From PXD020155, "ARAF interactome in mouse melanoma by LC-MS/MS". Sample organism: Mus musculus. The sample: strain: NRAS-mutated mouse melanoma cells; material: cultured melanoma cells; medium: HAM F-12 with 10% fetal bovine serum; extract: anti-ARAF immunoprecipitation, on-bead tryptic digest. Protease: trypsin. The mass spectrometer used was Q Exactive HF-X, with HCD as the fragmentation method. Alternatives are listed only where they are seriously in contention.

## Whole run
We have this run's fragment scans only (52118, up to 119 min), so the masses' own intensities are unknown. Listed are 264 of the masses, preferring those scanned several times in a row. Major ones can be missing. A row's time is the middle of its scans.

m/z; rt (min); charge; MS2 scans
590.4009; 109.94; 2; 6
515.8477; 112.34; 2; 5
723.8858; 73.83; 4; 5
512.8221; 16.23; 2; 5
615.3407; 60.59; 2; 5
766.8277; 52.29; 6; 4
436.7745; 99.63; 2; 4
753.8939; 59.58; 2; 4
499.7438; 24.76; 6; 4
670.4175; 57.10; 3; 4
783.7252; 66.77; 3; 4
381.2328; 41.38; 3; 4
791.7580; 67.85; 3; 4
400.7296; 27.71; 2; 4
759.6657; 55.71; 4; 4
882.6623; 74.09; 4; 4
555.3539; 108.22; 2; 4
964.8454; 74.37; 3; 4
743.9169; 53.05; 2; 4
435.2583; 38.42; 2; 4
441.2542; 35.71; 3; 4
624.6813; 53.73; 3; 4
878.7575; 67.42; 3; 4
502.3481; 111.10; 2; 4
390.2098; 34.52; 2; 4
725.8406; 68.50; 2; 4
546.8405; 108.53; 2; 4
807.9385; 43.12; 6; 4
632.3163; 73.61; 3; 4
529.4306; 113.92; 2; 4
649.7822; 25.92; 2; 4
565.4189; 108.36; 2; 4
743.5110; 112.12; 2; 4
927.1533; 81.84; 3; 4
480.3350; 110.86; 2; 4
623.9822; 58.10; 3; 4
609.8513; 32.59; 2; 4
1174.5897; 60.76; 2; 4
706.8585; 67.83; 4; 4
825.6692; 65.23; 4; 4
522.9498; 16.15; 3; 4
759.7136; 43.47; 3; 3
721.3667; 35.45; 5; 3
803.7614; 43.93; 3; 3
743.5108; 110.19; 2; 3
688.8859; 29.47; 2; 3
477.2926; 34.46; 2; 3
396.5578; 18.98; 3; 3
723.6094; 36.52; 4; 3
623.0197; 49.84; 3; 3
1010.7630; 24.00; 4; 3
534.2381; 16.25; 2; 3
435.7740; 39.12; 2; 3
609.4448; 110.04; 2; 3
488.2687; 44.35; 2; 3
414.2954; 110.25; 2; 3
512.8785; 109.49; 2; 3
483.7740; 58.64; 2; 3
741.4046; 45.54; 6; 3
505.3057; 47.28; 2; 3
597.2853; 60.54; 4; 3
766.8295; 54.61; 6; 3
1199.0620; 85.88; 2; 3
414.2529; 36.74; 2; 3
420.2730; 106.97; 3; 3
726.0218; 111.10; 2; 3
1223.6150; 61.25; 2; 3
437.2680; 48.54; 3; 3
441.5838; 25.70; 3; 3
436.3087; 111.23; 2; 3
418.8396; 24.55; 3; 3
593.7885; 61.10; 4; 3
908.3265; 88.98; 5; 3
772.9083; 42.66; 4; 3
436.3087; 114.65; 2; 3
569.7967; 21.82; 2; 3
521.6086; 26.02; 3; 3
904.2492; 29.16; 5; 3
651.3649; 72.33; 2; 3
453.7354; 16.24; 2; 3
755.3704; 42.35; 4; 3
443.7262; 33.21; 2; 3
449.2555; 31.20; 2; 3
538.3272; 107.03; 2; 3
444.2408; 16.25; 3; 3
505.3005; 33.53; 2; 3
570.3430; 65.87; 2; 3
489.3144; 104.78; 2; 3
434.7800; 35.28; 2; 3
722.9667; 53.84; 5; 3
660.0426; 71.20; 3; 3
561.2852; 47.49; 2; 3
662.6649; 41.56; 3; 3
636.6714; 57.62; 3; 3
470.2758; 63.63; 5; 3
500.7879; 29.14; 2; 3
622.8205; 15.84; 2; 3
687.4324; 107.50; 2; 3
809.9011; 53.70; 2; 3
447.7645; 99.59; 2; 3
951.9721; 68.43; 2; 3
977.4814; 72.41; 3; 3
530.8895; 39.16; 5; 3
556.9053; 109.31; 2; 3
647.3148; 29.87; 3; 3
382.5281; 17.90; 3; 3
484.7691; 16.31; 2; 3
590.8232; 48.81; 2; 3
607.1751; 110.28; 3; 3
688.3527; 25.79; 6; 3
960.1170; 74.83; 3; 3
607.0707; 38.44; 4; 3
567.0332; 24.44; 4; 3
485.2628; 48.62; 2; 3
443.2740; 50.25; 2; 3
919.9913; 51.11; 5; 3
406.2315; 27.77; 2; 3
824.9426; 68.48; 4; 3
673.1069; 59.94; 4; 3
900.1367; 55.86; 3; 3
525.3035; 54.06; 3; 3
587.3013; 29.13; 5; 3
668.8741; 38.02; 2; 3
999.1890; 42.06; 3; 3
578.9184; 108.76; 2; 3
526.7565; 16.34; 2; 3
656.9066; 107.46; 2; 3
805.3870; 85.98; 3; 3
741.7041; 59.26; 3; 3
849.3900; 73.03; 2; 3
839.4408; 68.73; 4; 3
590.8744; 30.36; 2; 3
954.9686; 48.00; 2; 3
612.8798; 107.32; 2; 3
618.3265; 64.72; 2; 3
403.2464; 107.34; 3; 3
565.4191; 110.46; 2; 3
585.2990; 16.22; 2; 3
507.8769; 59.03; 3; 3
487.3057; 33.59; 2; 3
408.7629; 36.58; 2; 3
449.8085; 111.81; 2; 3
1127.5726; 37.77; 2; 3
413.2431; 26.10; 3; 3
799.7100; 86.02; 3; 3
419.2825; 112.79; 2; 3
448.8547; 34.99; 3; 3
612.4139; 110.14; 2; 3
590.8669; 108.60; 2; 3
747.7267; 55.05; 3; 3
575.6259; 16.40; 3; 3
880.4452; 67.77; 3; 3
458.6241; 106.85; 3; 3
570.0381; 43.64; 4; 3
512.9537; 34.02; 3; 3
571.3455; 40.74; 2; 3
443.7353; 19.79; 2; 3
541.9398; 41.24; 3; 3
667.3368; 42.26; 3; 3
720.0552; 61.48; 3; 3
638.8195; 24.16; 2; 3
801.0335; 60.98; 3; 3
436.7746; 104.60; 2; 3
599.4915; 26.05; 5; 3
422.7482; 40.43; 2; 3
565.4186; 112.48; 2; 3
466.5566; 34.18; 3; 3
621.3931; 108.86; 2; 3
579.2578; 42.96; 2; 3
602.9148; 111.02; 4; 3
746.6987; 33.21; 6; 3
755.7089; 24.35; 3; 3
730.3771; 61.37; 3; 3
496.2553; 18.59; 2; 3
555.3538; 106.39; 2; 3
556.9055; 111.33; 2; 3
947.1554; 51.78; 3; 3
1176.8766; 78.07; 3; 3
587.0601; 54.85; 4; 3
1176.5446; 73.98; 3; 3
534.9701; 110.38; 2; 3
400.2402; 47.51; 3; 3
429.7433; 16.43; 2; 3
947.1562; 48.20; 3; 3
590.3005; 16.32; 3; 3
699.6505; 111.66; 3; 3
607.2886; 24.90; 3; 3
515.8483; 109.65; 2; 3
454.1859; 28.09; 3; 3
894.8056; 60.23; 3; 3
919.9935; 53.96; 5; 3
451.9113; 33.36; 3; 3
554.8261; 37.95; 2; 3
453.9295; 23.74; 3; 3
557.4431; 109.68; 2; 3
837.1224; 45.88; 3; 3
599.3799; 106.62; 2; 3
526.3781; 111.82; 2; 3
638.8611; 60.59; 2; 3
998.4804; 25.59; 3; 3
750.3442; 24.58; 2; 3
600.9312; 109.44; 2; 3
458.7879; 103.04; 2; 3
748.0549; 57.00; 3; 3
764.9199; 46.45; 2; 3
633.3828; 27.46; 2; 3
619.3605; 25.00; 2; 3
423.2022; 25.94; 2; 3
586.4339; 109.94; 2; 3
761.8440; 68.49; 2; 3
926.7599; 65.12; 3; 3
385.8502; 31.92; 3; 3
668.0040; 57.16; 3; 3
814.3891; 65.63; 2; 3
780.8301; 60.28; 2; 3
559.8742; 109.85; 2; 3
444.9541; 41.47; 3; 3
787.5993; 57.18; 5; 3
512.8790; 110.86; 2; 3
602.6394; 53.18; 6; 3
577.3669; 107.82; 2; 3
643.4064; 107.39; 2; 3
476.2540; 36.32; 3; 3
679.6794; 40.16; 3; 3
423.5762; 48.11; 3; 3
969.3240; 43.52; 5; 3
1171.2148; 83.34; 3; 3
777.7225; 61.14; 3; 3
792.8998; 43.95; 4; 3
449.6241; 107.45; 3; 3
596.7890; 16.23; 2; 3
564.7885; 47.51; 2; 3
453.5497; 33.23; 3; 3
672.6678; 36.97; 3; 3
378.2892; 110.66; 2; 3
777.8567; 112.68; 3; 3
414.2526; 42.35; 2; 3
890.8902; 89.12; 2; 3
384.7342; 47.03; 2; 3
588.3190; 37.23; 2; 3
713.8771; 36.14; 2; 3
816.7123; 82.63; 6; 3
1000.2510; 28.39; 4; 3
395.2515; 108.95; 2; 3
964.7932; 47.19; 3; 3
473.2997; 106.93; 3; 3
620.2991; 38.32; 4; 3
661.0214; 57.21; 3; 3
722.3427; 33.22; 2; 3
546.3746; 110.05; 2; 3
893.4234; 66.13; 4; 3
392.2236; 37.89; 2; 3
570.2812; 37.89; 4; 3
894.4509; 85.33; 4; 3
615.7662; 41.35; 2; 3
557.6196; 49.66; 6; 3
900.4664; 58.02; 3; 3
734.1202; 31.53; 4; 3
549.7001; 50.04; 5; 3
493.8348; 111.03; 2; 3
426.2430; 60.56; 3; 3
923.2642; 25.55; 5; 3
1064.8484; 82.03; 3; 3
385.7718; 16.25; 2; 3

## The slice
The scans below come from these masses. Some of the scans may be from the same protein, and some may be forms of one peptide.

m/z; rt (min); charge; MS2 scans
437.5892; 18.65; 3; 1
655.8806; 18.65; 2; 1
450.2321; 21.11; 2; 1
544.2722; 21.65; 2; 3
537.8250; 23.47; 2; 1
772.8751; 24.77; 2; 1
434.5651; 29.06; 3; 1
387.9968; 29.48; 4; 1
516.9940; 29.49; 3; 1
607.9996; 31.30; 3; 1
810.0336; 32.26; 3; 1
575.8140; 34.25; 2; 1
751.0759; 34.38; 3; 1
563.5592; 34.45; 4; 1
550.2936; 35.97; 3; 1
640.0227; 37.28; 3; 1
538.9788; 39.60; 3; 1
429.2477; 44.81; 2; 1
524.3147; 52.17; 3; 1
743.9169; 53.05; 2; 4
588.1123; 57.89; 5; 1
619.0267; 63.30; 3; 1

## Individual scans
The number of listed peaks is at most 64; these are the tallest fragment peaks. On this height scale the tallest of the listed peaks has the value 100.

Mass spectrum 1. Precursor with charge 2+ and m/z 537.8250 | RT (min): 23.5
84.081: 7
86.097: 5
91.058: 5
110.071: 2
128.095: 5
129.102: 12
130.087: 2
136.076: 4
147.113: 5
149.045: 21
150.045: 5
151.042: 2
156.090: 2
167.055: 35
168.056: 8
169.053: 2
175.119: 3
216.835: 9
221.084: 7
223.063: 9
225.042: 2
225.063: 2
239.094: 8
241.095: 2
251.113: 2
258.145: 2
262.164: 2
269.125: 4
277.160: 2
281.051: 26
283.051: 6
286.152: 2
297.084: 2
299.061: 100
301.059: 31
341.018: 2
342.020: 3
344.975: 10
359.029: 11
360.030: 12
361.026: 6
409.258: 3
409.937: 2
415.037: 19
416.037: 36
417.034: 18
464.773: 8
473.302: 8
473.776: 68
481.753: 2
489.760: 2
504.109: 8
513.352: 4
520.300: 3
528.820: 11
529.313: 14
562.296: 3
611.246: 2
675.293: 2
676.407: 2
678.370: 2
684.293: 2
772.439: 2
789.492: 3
Sequences that fit:
1) ERLYPLRK: high, 90%
Assignments:
ion	m/z
immonium K-NH3	84.08
immonium L/I	86.10
y1-H2O	129.10
y1-NH3	130.09
immonium Y	136.08
y1	147.11
b2-NH3	269.13
b2	286.15
b7 2+	464.77
y7 2+	473.30
y4	513.35
p-H2O 2+	528.82
p-NH3 2+	529.31
b4	562.30
y5	676.41
b6	772.44
y6	789.49

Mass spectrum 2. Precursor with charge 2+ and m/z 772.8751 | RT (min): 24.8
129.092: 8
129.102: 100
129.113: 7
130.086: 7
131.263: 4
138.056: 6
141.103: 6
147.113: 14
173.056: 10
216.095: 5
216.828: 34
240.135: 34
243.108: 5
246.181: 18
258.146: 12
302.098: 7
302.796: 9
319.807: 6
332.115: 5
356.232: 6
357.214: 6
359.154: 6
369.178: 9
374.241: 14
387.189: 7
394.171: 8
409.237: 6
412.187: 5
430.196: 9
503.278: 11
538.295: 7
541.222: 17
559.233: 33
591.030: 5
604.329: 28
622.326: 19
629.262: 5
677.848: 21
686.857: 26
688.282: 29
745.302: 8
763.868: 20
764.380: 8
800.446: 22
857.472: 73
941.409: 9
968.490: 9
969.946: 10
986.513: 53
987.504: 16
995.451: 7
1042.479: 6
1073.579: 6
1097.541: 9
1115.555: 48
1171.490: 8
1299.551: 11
Sequences that fit:
1) GDEKEEGPVTEQVK: very high, 99%
Assignments:
ion	m/z
y1-H2O	129.10
y1-NH3	130.09
y1	147.11
b2	173.06
int. EK-H2O	240.14
y2	246.18
int. EK	258.15
b3	302.10
y3-NH3	357.21
int. TEQ	359.15
int. EKE-H2O	369.18
y3	374.24
int. EKE	387.19
b4-H2O	412.19
b4	430.20
y4	503.28
b5-H2O	541.22
b5	559.23
y5	604.33
y11 2+	622.33
y12-H2O 2+	677.85
y12 2+	686.86
b6	688.28
b7	745.30
p-H2O 2+	763.87
y7	800.45
y8	857.47
b9	941.41
y9-H2O	968.49
y9	986.51
b10	1042.48
y10-H2O	1097.54
y10	1115.56
b11	1171.49
b12	1299.55

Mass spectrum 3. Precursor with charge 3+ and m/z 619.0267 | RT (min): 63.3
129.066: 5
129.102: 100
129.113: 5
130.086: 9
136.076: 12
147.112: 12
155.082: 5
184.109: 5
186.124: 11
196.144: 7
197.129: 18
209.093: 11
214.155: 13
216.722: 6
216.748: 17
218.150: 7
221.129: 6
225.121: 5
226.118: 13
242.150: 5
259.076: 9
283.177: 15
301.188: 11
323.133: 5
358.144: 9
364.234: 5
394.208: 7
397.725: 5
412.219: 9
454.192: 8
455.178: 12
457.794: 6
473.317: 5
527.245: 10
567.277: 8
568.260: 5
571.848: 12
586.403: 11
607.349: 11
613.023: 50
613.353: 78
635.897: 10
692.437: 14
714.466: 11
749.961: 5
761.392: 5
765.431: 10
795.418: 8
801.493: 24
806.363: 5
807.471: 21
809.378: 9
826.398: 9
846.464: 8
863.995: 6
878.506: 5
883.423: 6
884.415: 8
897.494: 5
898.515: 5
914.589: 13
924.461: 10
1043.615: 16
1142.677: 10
Sequences that fit:
1) QLDDLKVELSQLRVAK: very high, 99%
Assignments:
ion	m/z
y1-H2O	129.10
immonium R	129.11
y1-NH3	130.09
y1	147.11
a2	214.16
y2	218.15
b2-NH3	225.12
b2	242.15
b7-H2O 2+	397.73
b4-H2O	454.19
b4-NH3	455.18
y8 2+	457.79
y4	473.32
b5-H2O	567.28
b5-NH3	568.26
y10 2+	571.85
y5	586.40
p-H2O 3+	613.02
p-NH3 3+	613.35
y11 2+	635.90
y12 2+	692.44
y6	714.47
y13 2+	749.96
b7-NH3	795.42
y7	801.49
y14 2+	807.47
b15-NH3 2+	846.46
y15 2+	864.00
y8	914.59
b8-NH3	924.46
y9	1043.62
y10	1142.68

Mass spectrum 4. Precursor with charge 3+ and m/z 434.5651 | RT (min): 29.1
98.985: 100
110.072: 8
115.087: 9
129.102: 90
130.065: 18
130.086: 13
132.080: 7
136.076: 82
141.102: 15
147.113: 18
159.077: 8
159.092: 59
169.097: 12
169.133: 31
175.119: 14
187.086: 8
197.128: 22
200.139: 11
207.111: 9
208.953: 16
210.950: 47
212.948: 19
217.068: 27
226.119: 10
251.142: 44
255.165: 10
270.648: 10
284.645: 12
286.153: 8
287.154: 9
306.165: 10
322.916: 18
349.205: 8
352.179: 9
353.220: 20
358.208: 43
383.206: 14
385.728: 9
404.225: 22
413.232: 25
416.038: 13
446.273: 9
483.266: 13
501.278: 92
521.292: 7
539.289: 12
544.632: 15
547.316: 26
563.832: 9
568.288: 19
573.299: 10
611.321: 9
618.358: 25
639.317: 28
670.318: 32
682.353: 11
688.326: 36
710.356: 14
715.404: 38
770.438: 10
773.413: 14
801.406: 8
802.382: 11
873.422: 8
Sequences that fit:
1) SEREVSLPTQR: high, 90%
Assignments:
ion	m/z
y1	175.12
y4 2+	251.14
y2-NH3	286.15
y3	404.23
y4-H2O	483.27
y4	501.28
b6-H2O	670.32
b6	688.33
a7	773.41
b7	801.41
Likely also present: AKPVWYAGRDPAAAPATGNKK, charge 5, m/z 434.64; its peaks: y1 147.11, b2 200.14, y4 446.27, y5 547.32, y6 618.36, y7 715.40

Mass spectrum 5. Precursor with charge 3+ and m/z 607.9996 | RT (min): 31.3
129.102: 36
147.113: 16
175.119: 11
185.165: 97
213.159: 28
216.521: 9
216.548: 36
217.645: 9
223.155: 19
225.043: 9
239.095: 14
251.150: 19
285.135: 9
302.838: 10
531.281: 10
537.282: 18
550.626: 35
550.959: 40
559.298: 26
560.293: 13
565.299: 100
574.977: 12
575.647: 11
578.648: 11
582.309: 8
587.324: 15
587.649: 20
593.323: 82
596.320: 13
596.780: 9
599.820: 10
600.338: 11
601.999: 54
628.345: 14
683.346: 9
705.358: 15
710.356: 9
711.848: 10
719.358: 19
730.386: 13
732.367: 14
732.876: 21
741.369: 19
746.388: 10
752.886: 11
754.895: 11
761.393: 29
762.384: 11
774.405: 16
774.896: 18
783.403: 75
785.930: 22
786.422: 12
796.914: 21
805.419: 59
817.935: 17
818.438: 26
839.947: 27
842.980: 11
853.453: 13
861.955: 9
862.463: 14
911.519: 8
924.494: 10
Sequences that fit:
1) VLTVINQTQKENLRK and a calcium ion in place of two protons (+37.947 Da), position not fixed by the fragments: low, 40%
2) anything else: low, 60%
Assignments:
ion	m/z
y1-H2O	129.10
y1	147.11
a2	185.17
b2	213.16
y13 3+	537.28
y14 3+	574.98
p-H2O 3+	602.00
y11 2+	705.36
y12-NH3 2+	746.39
y12 2+	754.90
y13-NH3 2+	796.91
y13 2+	805.42
y14-NH3 2+	853.45
y14 2+	861.96
y14 2+ M+1	862.46

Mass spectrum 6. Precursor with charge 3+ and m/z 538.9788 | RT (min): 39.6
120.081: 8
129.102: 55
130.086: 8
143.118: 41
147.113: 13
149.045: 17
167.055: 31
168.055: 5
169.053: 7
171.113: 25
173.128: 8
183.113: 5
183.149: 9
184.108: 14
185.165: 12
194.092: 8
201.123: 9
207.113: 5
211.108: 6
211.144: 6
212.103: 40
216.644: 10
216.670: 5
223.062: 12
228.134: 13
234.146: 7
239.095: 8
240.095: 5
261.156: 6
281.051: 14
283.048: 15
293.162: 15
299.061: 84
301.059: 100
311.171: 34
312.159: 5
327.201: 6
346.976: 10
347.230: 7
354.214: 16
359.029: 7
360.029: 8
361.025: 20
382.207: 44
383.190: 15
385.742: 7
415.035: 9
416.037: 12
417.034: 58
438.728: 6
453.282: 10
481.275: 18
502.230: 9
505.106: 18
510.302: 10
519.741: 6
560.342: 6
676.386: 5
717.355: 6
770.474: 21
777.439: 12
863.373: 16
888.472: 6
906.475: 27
Sequences that fit:
1) KEFNPTKPLLSVNK: moderate, 80%
2) anything else: very low, 20%
Assignments:
ion	m/z
immonium F	120.08
y1-H2O	129.10
y1-NH3	130.09
y1	147.11
y2	261.16
y7 2+	385.74
b4-NH3	502.23
y5	560.34
b6	717.36
y7	770.47

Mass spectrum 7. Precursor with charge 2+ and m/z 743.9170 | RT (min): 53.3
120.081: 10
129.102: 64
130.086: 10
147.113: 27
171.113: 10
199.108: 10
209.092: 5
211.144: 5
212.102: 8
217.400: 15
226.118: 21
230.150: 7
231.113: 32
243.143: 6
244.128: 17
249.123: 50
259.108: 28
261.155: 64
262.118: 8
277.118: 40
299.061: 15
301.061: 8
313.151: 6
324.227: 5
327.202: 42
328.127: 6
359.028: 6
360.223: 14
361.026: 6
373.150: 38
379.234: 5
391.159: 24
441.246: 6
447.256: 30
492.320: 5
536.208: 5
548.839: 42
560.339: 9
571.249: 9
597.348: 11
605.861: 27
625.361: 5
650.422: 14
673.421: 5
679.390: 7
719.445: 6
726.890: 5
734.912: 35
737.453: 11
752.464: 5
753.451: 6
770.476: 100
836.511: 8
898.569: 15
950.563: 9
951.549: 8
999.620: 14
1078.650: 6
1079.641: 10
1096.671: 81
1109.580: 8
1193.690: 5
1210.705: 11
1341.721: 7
Sequences that fit:
1) EFNPTKPLLSVNK: very high, 99%
Assignments:
ion	m/z
immonium F	120.08
y1-H2O	129.10
y1-NH3	130.09
y1	147.11
int. PT-CO	171.11
int. PT	199.11
int. PL	211.14
int. NP	212.10
int. TK	230.15
y2-H2O	243.14
y2-NH3	244.13
a2	249.12
b2-H2O	259.11
y2	261.16
int. FN	262.12
b2	277.12
int. NPT	313.15
int. PLL	324.23
int. PTK	327.20
y3	360.22
b3-H2O	373.15
b3	391.16
int. NPTK	441.25
y4	447.26
y10 2+	548.84
y5	560.34
b5-H2O	571.25
y11-NH3 2+	597.35
y11 2+	605.86
int. PTKPLL	650.42
y6	673.42
y12 2+	679.39
p-H2O 2+	734.91
y7-H2O	752.46
y7-NH3	753.45
y7	770.48
y8	898.57
y9	999.62
y10-H2O	1078.65
y10-NH3	1079.64
y10	1096.67
y11-NH3	1193.69
y11	1210.71

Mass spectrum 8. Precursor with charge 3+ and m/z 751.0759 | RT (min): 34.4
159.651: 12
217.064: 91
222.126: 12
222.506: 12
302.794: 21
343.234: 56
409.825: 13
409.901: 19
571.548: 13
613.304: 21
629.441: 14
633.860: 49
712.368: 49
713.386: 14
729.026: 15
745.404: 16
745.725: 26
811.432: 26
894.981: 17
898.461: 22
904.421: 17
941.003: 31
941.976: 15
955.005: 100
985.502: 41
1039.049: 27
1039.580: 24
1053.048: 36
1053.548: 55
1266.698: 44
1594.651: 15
Sequences that fit:
1) RPTSNGVVSSPNSTSRPALPVK: high, 90%
Assignments:
ion	m/z
y3	343.23
b6	613.30
y12 2+	633.86
b7	712.37
p-NH3 3+	745.40
b8	811.43
b9	898.46
b19 2+	955.01
b10	985.50
y21-H2O 2+	1039.05
b21 2+	1053.05
b21 2+ M+1	1053.55
y12	1266.70

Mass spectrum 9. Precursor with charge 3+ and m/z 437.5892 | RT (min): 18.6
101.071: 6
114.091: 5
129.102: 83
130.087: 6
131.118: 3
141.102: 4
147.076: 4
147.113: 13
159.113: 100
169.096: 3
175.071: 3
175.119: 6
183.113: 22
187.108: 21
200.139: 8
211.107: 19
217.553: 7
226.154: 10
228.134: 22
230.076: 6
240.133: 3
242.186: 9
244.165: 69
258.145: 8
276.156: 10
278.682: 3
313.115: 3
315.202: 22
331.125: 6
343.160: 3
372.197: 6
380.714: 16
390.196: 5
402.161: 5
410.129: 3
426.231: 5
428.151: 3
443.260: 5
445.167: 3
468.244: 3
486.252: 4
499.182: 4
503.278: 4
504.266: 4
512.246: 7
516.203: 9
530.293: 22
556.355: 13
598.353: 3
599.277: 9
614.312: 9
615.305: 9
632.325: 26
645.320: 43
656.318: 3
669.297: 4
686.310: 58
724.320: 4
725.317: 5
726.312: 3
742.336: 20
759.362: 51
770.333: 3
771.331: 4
Sequences that fit:
1) KEQAAQVPVKGR: high, 85%
2) anything else: very low, 15%
Assignments:
ion	m/z
immonium Q	101.07
y1	175.12
b2-H2O	240.13
b2	258.15
y5 2+	278.68
y5	556.36
Likely also present: LNDSQAPK, charge 2, m/z 436.73; its peaks: y1 147.11, b2 228.13, y2 244.17, y3 315.20, b3 343.16, y4 443.26, y5 530.29, y6 645.32, y7 759.36

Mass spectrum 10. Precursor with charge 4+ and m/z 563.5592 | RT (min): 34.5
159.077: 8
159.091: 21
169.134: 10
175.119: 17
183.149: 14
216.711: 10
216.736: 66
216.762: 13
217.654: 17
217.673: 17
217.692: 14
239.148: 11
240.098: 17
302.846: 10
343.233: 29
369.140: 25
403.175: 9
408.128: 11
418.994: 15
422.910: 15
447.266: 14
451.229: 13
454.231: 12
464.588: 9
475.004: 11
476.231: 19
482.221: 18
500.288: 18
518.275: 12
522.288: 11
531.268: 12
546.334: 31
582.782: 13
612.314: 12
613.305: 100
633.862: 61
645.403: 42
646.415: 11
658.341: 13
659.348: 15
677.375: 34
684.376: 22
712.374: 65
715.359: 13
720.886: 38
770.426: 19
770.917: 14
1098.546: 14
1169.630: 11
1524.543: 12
The same neutral mass as scan 8, at another charge and at about the same time. Recurring here: scan 8's b6, b7, y3 and y12 2+.
Sequences that fit:
1) RPTSNGVVSSPNSTSRPALPVK: high, 90%
Assignments:
ion	m/z
y3	343.23
y12 3+	422.91
b6	613.31
y12 2+	633.86
y13 2+	677.38
a7	684.38
b7	712.37
y14 2+	720.89
y15 2+	770.43

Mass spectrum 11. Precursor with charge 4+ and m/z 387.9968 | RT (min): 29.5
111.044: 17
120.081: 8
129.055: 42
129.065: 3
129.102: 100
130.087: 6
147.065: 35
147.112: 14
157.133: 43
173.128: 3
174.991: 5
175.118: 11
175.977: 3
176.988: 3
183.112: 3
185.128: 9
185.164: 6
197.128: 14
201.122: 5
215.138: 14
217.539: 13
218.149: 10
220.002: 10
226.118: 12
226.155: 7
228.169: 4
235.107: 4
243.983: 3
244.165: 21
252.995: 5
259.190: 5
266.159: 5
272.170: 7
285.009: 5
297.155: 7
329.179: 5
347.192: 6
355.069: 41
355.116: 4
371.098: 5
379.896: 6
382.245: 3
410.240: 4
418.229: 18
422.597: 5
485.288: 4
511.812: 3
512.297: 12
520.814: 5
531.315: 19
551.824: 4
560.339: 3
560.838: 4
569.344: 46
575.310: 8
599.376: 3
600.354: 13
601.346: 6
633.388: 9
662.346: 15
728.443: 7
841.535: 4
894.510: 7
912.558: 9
Sequences that fit:
1) ALVKPQAIKPKMPK: very high, 99%
Assignments:
ion	m/z
y1-H2O	129.10
y1-NH3	130.09
y1	147.11
a2	157.13
b2	185.13
y2-H2O	226.16
y2	244.17
int. PQA	297.16
y10 3+	379.90
int. PQAI	410.24
y11 3+	422.60
y4-H2O	485.29
y9-NH3 2+	512.30
y9 2+	520.81
y10-NH3 2+	560.84
y10 2+	569.34
y5	600.35
y11 2+	633.39
y6	728.44
y7	841.54
y8	912.56

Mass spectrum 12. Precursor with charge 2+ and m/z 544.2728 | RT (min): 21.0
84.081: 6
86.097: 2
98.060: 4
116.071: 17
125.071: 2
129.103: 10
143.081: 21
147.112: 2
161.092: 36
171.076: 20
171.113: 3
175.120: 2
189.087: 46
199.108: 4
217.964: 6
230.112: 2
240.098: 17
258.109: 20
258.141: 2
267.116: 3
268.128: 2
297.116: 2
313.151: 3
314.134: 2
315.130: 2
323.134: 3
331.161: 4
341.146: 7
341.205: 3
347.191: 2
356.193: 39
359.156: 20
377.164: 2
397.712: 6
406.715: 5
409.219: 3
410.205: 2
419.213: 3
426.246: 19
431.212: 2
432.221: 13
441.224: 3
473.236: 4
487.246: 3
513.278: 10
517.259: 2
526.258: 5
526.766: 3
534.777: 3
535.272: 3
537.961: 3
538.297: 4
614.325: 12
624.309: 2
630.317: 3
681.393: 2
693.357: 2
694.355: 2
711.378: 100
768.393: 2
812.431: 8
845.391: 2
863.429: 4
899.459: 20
Sequences that fit:
1) STSTPTSPGPR: very high, 99%
Assignments:
ion	m/z
a2	161.09
b2-H2O	171.08
int. TP-CO	171.11
y1	175.12
b2	189.09
int. TP	199.11
b3-H2O	258.11
y7-H2O 2+	347.19
y7 2+	356.19
b4-H2O	359.16
b4	377.16
y8-H2O 2+	397.71
y8 2+	406.72
y4-NH3	409.22
y4	426.25
y9-H2O 2+	441.22
y5	513.28
p-H2O 2+	535.27
y6	614.33
y7-NH3	694.36
y7	711.38
y8	812.43
y9	899.46

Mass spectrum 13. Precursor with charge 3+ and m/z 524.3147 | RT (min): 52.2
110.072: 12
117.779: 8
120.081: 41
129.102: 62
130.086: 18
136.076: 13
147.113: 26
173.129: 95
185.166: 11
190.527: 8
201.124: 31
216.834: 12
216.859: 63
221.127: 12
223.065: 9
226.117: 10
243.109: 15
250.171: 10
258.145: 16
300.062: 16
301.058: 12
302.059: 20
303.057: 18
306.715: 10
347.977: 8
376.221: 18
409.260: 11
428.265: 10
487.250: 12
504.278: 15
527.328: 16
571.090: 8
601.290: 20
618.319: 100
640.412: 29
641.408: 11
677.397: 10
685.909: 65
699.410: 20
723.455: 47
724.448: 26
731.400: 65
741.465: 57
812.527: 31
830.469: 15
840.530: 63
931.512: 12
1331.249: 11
Sequences that fit:
1) SIARVLTVINQTQK: very high, 99%
Assignments:
ion	m/z
y1-H2O	129.10
y1-NH3	130.09
y1	147.11
a2	173.13
b2	201.12
int. NQ	243.11
y2-NH3	258.15
y3	376.22
b4	428.27
y4-NH3	487.25
y4	504.28
b5	527.33
y5-NH3	601.29
y5	618.32
b6	640.41
y12-NH3 2+	677.40
y12 2+	685.91
b7-H2O	723.46
b7-NH3	724.45
y6	731.40
b7	741.47
y7	830.47
b8	840.53
y8	931.51

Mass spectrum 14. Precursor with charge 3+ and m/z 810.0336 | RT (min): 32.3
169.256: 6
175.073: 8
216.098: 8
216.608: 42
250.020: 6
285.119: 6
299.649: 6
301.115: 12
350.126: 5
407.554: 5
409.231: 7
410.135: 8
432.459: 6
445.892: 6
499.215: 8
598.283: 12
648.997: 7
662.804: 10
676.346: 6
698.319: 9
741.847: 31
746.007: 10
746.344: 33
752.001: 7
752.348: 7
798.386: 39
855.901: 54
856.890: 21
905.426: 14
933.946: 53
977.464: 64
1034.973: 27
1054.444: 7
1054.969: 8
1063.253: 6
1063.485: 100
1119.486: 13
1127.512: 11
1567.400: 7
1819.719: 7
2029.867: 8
Sequences that fit:
1) SSQGDSGVDLSAESRESSATSSQR: very high, 99%
Assignments:
ion	m/z
b2	175.07
int. SQ	216.10
b3-H2O	285.12
int. QGD	301.12
y11 2+	598.28
y12 2+	662.80
y13 2+	698.32
y14 2+	741.85
y15 2+	798.39
y16 2+	855.90
y17 2+	905.43
y18 2+	933.95
y19 2+	977.46
y20 2+	1034.97
b22-H2O 2+	1054.44
y21-NH3 2+	1054.97
y21 2+	1063.49
y22 2+	1127.51

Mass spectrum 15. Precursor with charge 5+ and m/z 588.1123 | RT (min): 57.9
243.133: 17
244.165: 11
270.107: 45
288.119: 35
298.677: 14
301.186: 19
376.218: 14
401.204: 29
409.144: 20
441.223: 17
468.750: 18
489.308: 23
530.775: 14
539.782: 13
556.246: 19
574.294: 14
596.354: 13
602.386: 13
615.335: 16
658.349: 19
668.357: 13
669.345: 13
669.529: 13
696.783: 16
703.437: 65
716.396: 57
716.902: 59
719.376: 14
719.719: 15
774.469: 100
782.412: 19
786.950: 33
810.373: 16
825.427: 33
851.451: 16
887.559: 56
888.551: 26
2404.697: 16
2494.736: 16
Sequences that fit: no peptide assigned
Seems to contain ions of: ASELATLIQTK, charge 2, m/z 587.84; its peaks: b3 288.12, y3 376.22, b4 401.20, y5 602.39, y6 703.44, y7 774.47, y8 887.56

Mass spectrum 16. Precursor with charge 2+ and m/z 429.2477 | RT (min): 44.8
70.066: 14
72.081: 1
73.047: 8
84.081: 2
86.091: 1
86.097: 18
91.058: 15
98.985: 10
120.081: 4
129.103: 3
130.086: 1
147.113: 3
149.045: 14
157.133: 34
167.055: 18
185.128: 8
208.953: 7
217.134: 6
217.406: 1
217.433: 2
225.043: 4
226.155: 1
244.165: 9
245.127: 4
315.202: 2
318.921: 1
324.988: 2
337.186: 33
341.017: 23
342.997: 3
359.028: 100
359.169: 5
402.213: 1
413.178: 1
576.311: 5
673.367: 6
Sequences that fit:
1) ALPFNAPK: very high, 99%
Assignments:
ion	m/z
immonium P	70.07
immonium K-NH3	84.08
immonium L/I	86.10
immonium F	120.08
y1-H2O	129.10
y1-NH3	130.09
y1	147.11
a2	157.13
b2	185.13
y2-H2O	226.16
y2	244.17
y3	315.20
y6 2+	337.19
int. PFN	359.17
y5	576.31
y6	673.37

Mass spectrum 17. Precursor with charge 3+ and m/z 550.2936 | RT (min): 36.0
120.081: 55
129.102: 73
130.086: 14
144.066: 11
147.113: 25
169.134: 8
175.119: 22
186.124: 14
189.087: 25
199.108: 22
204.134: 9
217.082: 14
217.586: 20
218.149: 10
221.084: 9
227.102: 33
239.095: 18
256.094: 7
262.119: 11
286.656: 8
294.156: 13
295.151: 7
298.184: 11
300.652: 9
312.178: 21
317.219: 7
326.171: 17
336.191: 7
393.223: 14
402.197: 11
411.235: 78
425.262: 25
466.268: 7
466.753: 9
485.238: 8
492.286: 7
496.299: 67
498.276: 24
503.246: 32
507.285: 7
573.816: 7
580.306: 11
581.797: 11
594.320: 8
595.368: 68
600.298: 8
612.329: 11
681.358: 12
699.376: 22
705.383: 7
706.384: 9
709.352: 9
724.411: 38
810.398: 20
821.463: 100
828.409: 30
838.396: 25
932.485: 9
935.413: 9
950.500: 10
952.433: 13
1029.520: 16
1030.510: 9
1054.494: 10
Sequences that fit:
1) DTGKTPVEPEVAIHR: very high, 99%
Assignments:
ion	m/z
y1	175.12
int. GK	186.12
a2	189.09
int. TP	199.11
b2	217.08
int. EP	227.10
b3-H2O	256.09
y2-NH3	295.15
y5 2+	298.18
b6 2+	300.65
y2	312.18
int. PVE	326.17
b4	402.20
y7 2+	411.24
y3	425.26
y8-H2O 2+	466.75
b5-H2O	485.24
y4	496.30
b5	503.25
y10 2+	573.82
y5	595.37
b6	600.30
b7-H2O	681.36
y6	724.41
b8-H2O	810.40
y7	821.46
b8	828.41
y8	950.50

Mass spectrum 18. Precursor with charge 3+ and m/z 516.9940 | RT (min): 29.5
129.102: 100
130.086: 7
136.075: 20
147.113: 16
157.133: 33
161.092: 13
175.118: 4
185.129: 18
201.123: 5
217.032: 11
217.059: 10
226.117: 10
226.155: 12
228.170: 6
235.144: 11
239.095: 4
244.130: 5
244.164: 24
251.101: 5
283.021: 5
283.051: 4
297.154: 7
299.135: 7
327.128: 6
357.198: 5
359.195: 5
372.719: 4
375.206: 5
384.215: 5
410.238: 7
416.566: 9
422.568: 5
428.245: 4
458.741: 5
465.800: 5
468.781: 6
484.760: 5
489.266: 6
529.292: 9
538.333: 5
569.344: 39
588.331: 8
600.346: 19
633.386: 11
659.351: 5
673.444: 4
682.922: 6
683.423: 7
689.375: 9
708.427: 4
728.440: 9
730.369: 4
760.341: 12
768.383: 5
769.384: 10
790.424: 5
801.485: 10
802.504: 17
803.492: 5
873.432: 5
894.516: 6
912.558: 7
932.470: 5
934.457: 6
Same neutral mass as scan 11, in a different charge state and at about the same time. Shared peaks include scan 11's b2, y1, y2, y5, y6, y8, y10 2+ and y11 2+.
Sequences that fit:
1) ALVKPQAIKPKMPK: very high, 99%
Assignments:
ion	m/z
y1-H2O	129.10
y1-NH3	130.09
y1	147.11
a2	157.13
b2	185.13
y2-H2O	226.16
y2	244.16
int. PQA	297.15
y3	375.21
int. PQAI	410.24
int. PQAIK	538.33
y10 2+	569.34
y5	600.35
y11 2+	633.39
y12 2+	682.92
y12 2+ M+1	683.42
b7	708.43
y6	728.44
y8	912.56

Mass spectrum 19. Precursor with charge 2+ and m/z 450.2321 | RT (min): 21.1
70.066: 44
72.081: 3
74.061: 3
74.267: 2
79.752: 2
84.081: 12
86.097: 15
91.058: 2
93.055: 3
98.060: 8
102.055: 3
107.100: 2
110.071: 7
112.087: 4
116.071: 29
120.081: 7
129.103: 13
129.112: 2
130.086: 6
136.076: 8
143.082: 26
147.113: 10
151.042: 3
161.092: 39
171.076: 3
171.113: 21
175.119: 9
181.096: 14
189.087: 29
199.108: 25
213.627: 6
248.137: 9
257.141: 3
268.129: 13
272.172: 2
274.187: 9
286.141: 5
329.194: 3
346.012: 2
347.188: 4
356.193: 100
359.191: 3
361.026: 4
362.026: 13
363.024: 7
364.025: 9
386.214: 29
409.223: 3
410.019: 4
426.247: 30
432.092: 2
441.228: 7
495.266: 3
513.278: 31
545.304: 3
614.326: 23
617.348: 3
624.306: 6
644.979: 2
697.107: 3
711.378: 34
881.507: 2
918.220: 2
Against scan 12, this peptide measures about 188.08 Da lighter. Recurring here: scan 12's b2, y1, y4, y5, y6, y7 and y7 2+.
Sequences that fit:
1) STPTSPGPR: very high, 99%
Assignments:
ion	m/z
immonium P	70.07
immonium T	74.06
immonium R-NH3	112.09
immonium R	129.11
a2	161.09
b2-H2O	171.08
int. TP-CO	171.11
y1	175.12
int. TP-H2O	181.10
b2	189.09
int. TP	199.11
y4 2+	213.63
y5-H2O 2+	248.14
y5 2+	257.14
b3-H2O	268.13
y2	272.17
b3	286.14
y3	329.19
y7-H2O 2+	347.19
y7 2+	356.19
y4-NH3	409.22
y4	426.25
p-H2O 2+	441.23
y5-H2O	495.27
y5	513.28
y6	614.33
y7	711.38

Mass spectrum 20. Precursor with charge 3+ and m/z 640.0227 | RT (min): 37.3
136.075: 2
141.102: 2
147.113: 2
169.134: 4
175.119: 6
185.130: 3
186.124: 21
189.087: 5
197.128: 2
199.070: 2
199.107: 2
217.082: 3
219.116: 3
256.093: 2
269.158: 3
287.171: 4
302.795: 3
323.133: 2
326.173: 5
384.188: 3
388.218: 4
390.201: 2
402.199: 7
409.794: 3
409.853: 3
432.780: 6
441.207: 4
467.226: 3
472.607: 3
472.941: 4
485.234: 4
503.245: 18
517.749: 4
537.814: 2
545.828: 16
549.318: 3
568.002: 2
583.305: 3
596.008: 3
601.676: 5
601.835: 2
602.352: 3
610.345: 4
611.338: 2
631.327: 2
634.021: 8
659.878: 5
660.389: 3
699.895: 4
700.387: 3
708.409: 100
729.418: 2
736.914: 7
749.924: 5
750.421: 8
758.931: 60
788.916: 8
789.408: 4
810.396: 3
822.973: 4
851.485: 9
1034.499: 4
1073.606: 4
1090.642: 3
Compared with scan 17, this peptide measures about 269.19 Da heavier. The peaks in common include scan 17's b2, b4, b5 and y1. Shifted by that mass, divided by the ion's charge: that scan's y5 2+ to 432.78 (y7 2+ here), y7 to 1090.64 (y9 here), y7 2+ to 545.83 (y9 2+ here), y10 2+ to 708.41 (y12 2+ here).
Sequences that fit:
1) DTGKTPVEPEVAIHRIR: very high, 99%
Assignments:
ion	m/z
int. PV-CO	169.13
y1	175.12
int. AI	185.13
int. GK	186.12
a2	189.09
int. PV	197.13
b2-H2O	199.07
int. TP	199.11
b2	217.08
b3-H2O	256.09
int. TGK-H2O	269.16
int. TGK	287.17
int. PVE	326.17
b4-H2O	384.19
int. TGKT	388.22
b4	402.20
y7 2+	432.78
b5-H2O	485.23
b5	503.25
y9 2+	545.83
y16 3+	601.68
y10-NH3 2+	601.84
y10 2+	610.35
p-H2O 3+	634.02
y11 2+	659.88
y12-NH3 2+	699.90
y12 2+	708.41
y13-H2O 2+	749.92
y13-NH3 2+	750.42
y13 2+	758.93
b8-H2O	810.40
y14 2+	822.97
y15 2+	851.49
y9-NH3	1073.61
y9	1090.64

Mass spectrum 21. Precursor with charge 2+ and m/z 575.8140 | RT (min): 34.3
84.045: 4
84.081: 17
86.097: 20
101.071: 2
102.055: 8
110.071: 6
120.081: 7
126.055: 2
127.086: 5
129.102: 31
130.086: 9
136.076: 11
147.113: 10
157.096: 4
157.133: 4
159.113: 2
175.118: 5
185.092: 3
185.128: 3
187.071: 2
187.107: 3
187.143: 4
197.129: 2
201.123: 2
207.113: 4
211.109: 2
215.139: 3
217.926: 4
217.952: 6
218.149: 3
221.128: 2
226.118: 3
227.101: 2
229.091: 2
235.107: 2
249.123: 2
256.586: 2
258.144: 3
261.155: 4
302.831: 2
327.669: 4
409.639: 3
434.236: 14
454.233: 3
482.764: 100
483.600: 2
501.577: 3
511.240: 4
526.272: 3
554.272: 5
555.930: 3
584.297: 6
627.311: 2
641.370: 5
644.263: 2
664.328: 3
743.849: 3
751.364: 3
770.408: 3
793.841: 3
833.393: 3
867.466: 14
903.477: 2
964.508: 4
Sequences that fit:
1) VSPPENGPVVR: very high, 99%
Assignments:
ion	m/z
immonium E-H2O	84.05
immonium E	102.06
a2	159.11
y1	175.12
b2	187.11
y8 2+	434.24
y9 2+	482.76
y6	641.37
y7	770.41
y8	867.47

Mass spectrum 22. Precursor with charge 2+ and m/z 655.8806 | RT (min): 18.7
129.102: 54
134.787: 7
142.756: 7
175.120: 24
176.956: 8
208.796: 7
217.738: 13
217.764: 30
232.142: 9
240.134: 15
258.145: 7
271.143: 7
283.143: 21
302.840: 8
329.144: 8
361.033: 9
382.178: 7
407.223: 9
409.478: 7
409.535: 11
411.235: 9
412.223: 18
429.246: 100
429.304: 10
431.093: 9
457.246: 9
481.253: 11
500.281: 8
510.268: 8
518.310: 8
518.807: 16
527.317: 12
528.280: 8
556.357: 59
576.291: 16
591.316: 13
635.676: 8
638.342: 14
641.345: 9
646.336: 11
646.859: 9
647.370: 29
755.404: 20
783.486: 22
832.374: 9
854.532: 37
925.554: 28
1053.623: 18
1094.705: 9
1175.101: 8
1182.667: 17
Same neutral mass as scan 9, in a different charge state and at about the same time. The peaks in common include scan 9's b2, y1 and y5.
Sequences that fit:
1) KEQAAQVPVKGR: very high, 99%
Assignments:
ion	m/z
y1	175.12
y2	232.14
b2-H2O	240.13
b2	258.15
int. QAA	271.14
a4	429.25
b4	457.25
b5-H2O	510.27
y10-NH3 2+	518.81
y10 2+	527.32
b5	528.28
y5	556.36
b6-H2O	638.34
p-NH3 2+	647.37
b7	755.40
y7	783.49
y8	854.53
y9	925.55
y10	1053.62
y11	1182.67

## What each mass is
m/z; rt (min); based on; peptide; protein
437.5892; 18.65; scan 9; KEQAAQVPVKGR; Prrc2b
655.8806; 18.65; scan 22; KEQAAQVPVKGR; Prrc2b
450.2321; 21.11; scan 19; STPTSPGPR; Atxn2l
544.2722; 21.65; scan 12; STSTPTSPGPR; Atxn2l
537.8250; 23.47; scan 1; ERLYPLRK; Rpl35
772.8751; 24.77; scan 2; GDEKEEGPVTEQVK; Atxn2l
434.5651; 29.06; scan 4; SEREVSLPTQR; Prrc2b
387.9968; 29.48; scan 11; ALVKPQAIKPKMPK; Rpl29
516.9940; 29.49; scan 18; ALVKPQAIKPKMPK; Rpl29
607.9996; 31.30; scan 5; VLTVINQTQKENLRK with a calcium ion in place of two protons (+37.947 Da) (unlocalised) (only a guess); Rpl35, if the peptide is right
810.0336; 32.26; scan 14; SSQGDSGVDLSAESRESSATSSQR; Prrc2b
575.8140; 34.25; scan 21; VSPPENGPVVR; Prrc2b
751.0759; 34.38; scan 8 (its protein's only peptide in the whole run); RPTSNGVVSSPNSTSRPALPVK; Szrd1 (rests on one peptide)
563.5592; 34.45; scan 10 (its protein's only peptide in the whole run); RPTSNGVVSSPNSTSRPALPVK; Szrd1 (rests on one peptide)
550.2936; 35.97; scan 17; DTGKTPVEPEVAIHR; Rps20
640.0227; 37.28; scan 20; DTGKTPVEPEVAIHRIR; Rps20
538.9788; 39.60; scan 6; KEFNPTKPLLSVNK (uncertain); Atxn2l, if the peptide is right
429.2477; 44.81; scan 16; ALPFNAPK; Ccdc124
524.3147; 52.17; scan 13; SIARVLTVINQTQK; Rpl35
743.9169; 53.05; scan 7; EFNPTKPLLSVNK; Atxn2l
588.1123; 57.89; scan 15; unknown; -
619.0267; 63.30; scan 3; QLDDLKVELSQLRVAK; Rpl35

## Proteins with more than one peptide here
- Scans 1, 3 and 13: 3 peptides of Large ribosomal subunit protein uL29 (Rpl35, Q6ZWV7). These scans cover residues 20-35, 53-66 and 111-118 of its 123 residues. Scan 5 may belong here too.
- Scans 2, 7, 12 and 19: 4 peptides of Ataxin-2-like protein (Atxn2l, Q7TQH0). These scans cover residues 645-658 and 668-691 of its 1049 residues. Scan 6 may belong here too.
- Scans 4, 9, 14, 21 and 22: 4 peptides of Protein PRRC2B (Prrc2b, Q7TPM1). These scans cover residues 561-571, 828-838, 898-909 and 982-1005 of its 1486 residues.
- Scans 17 and 20: 2 peptides of Small ribosomal subunit protein uS10 (Rps20, P60867). These scans cover residues 5-21 of its 119 residues.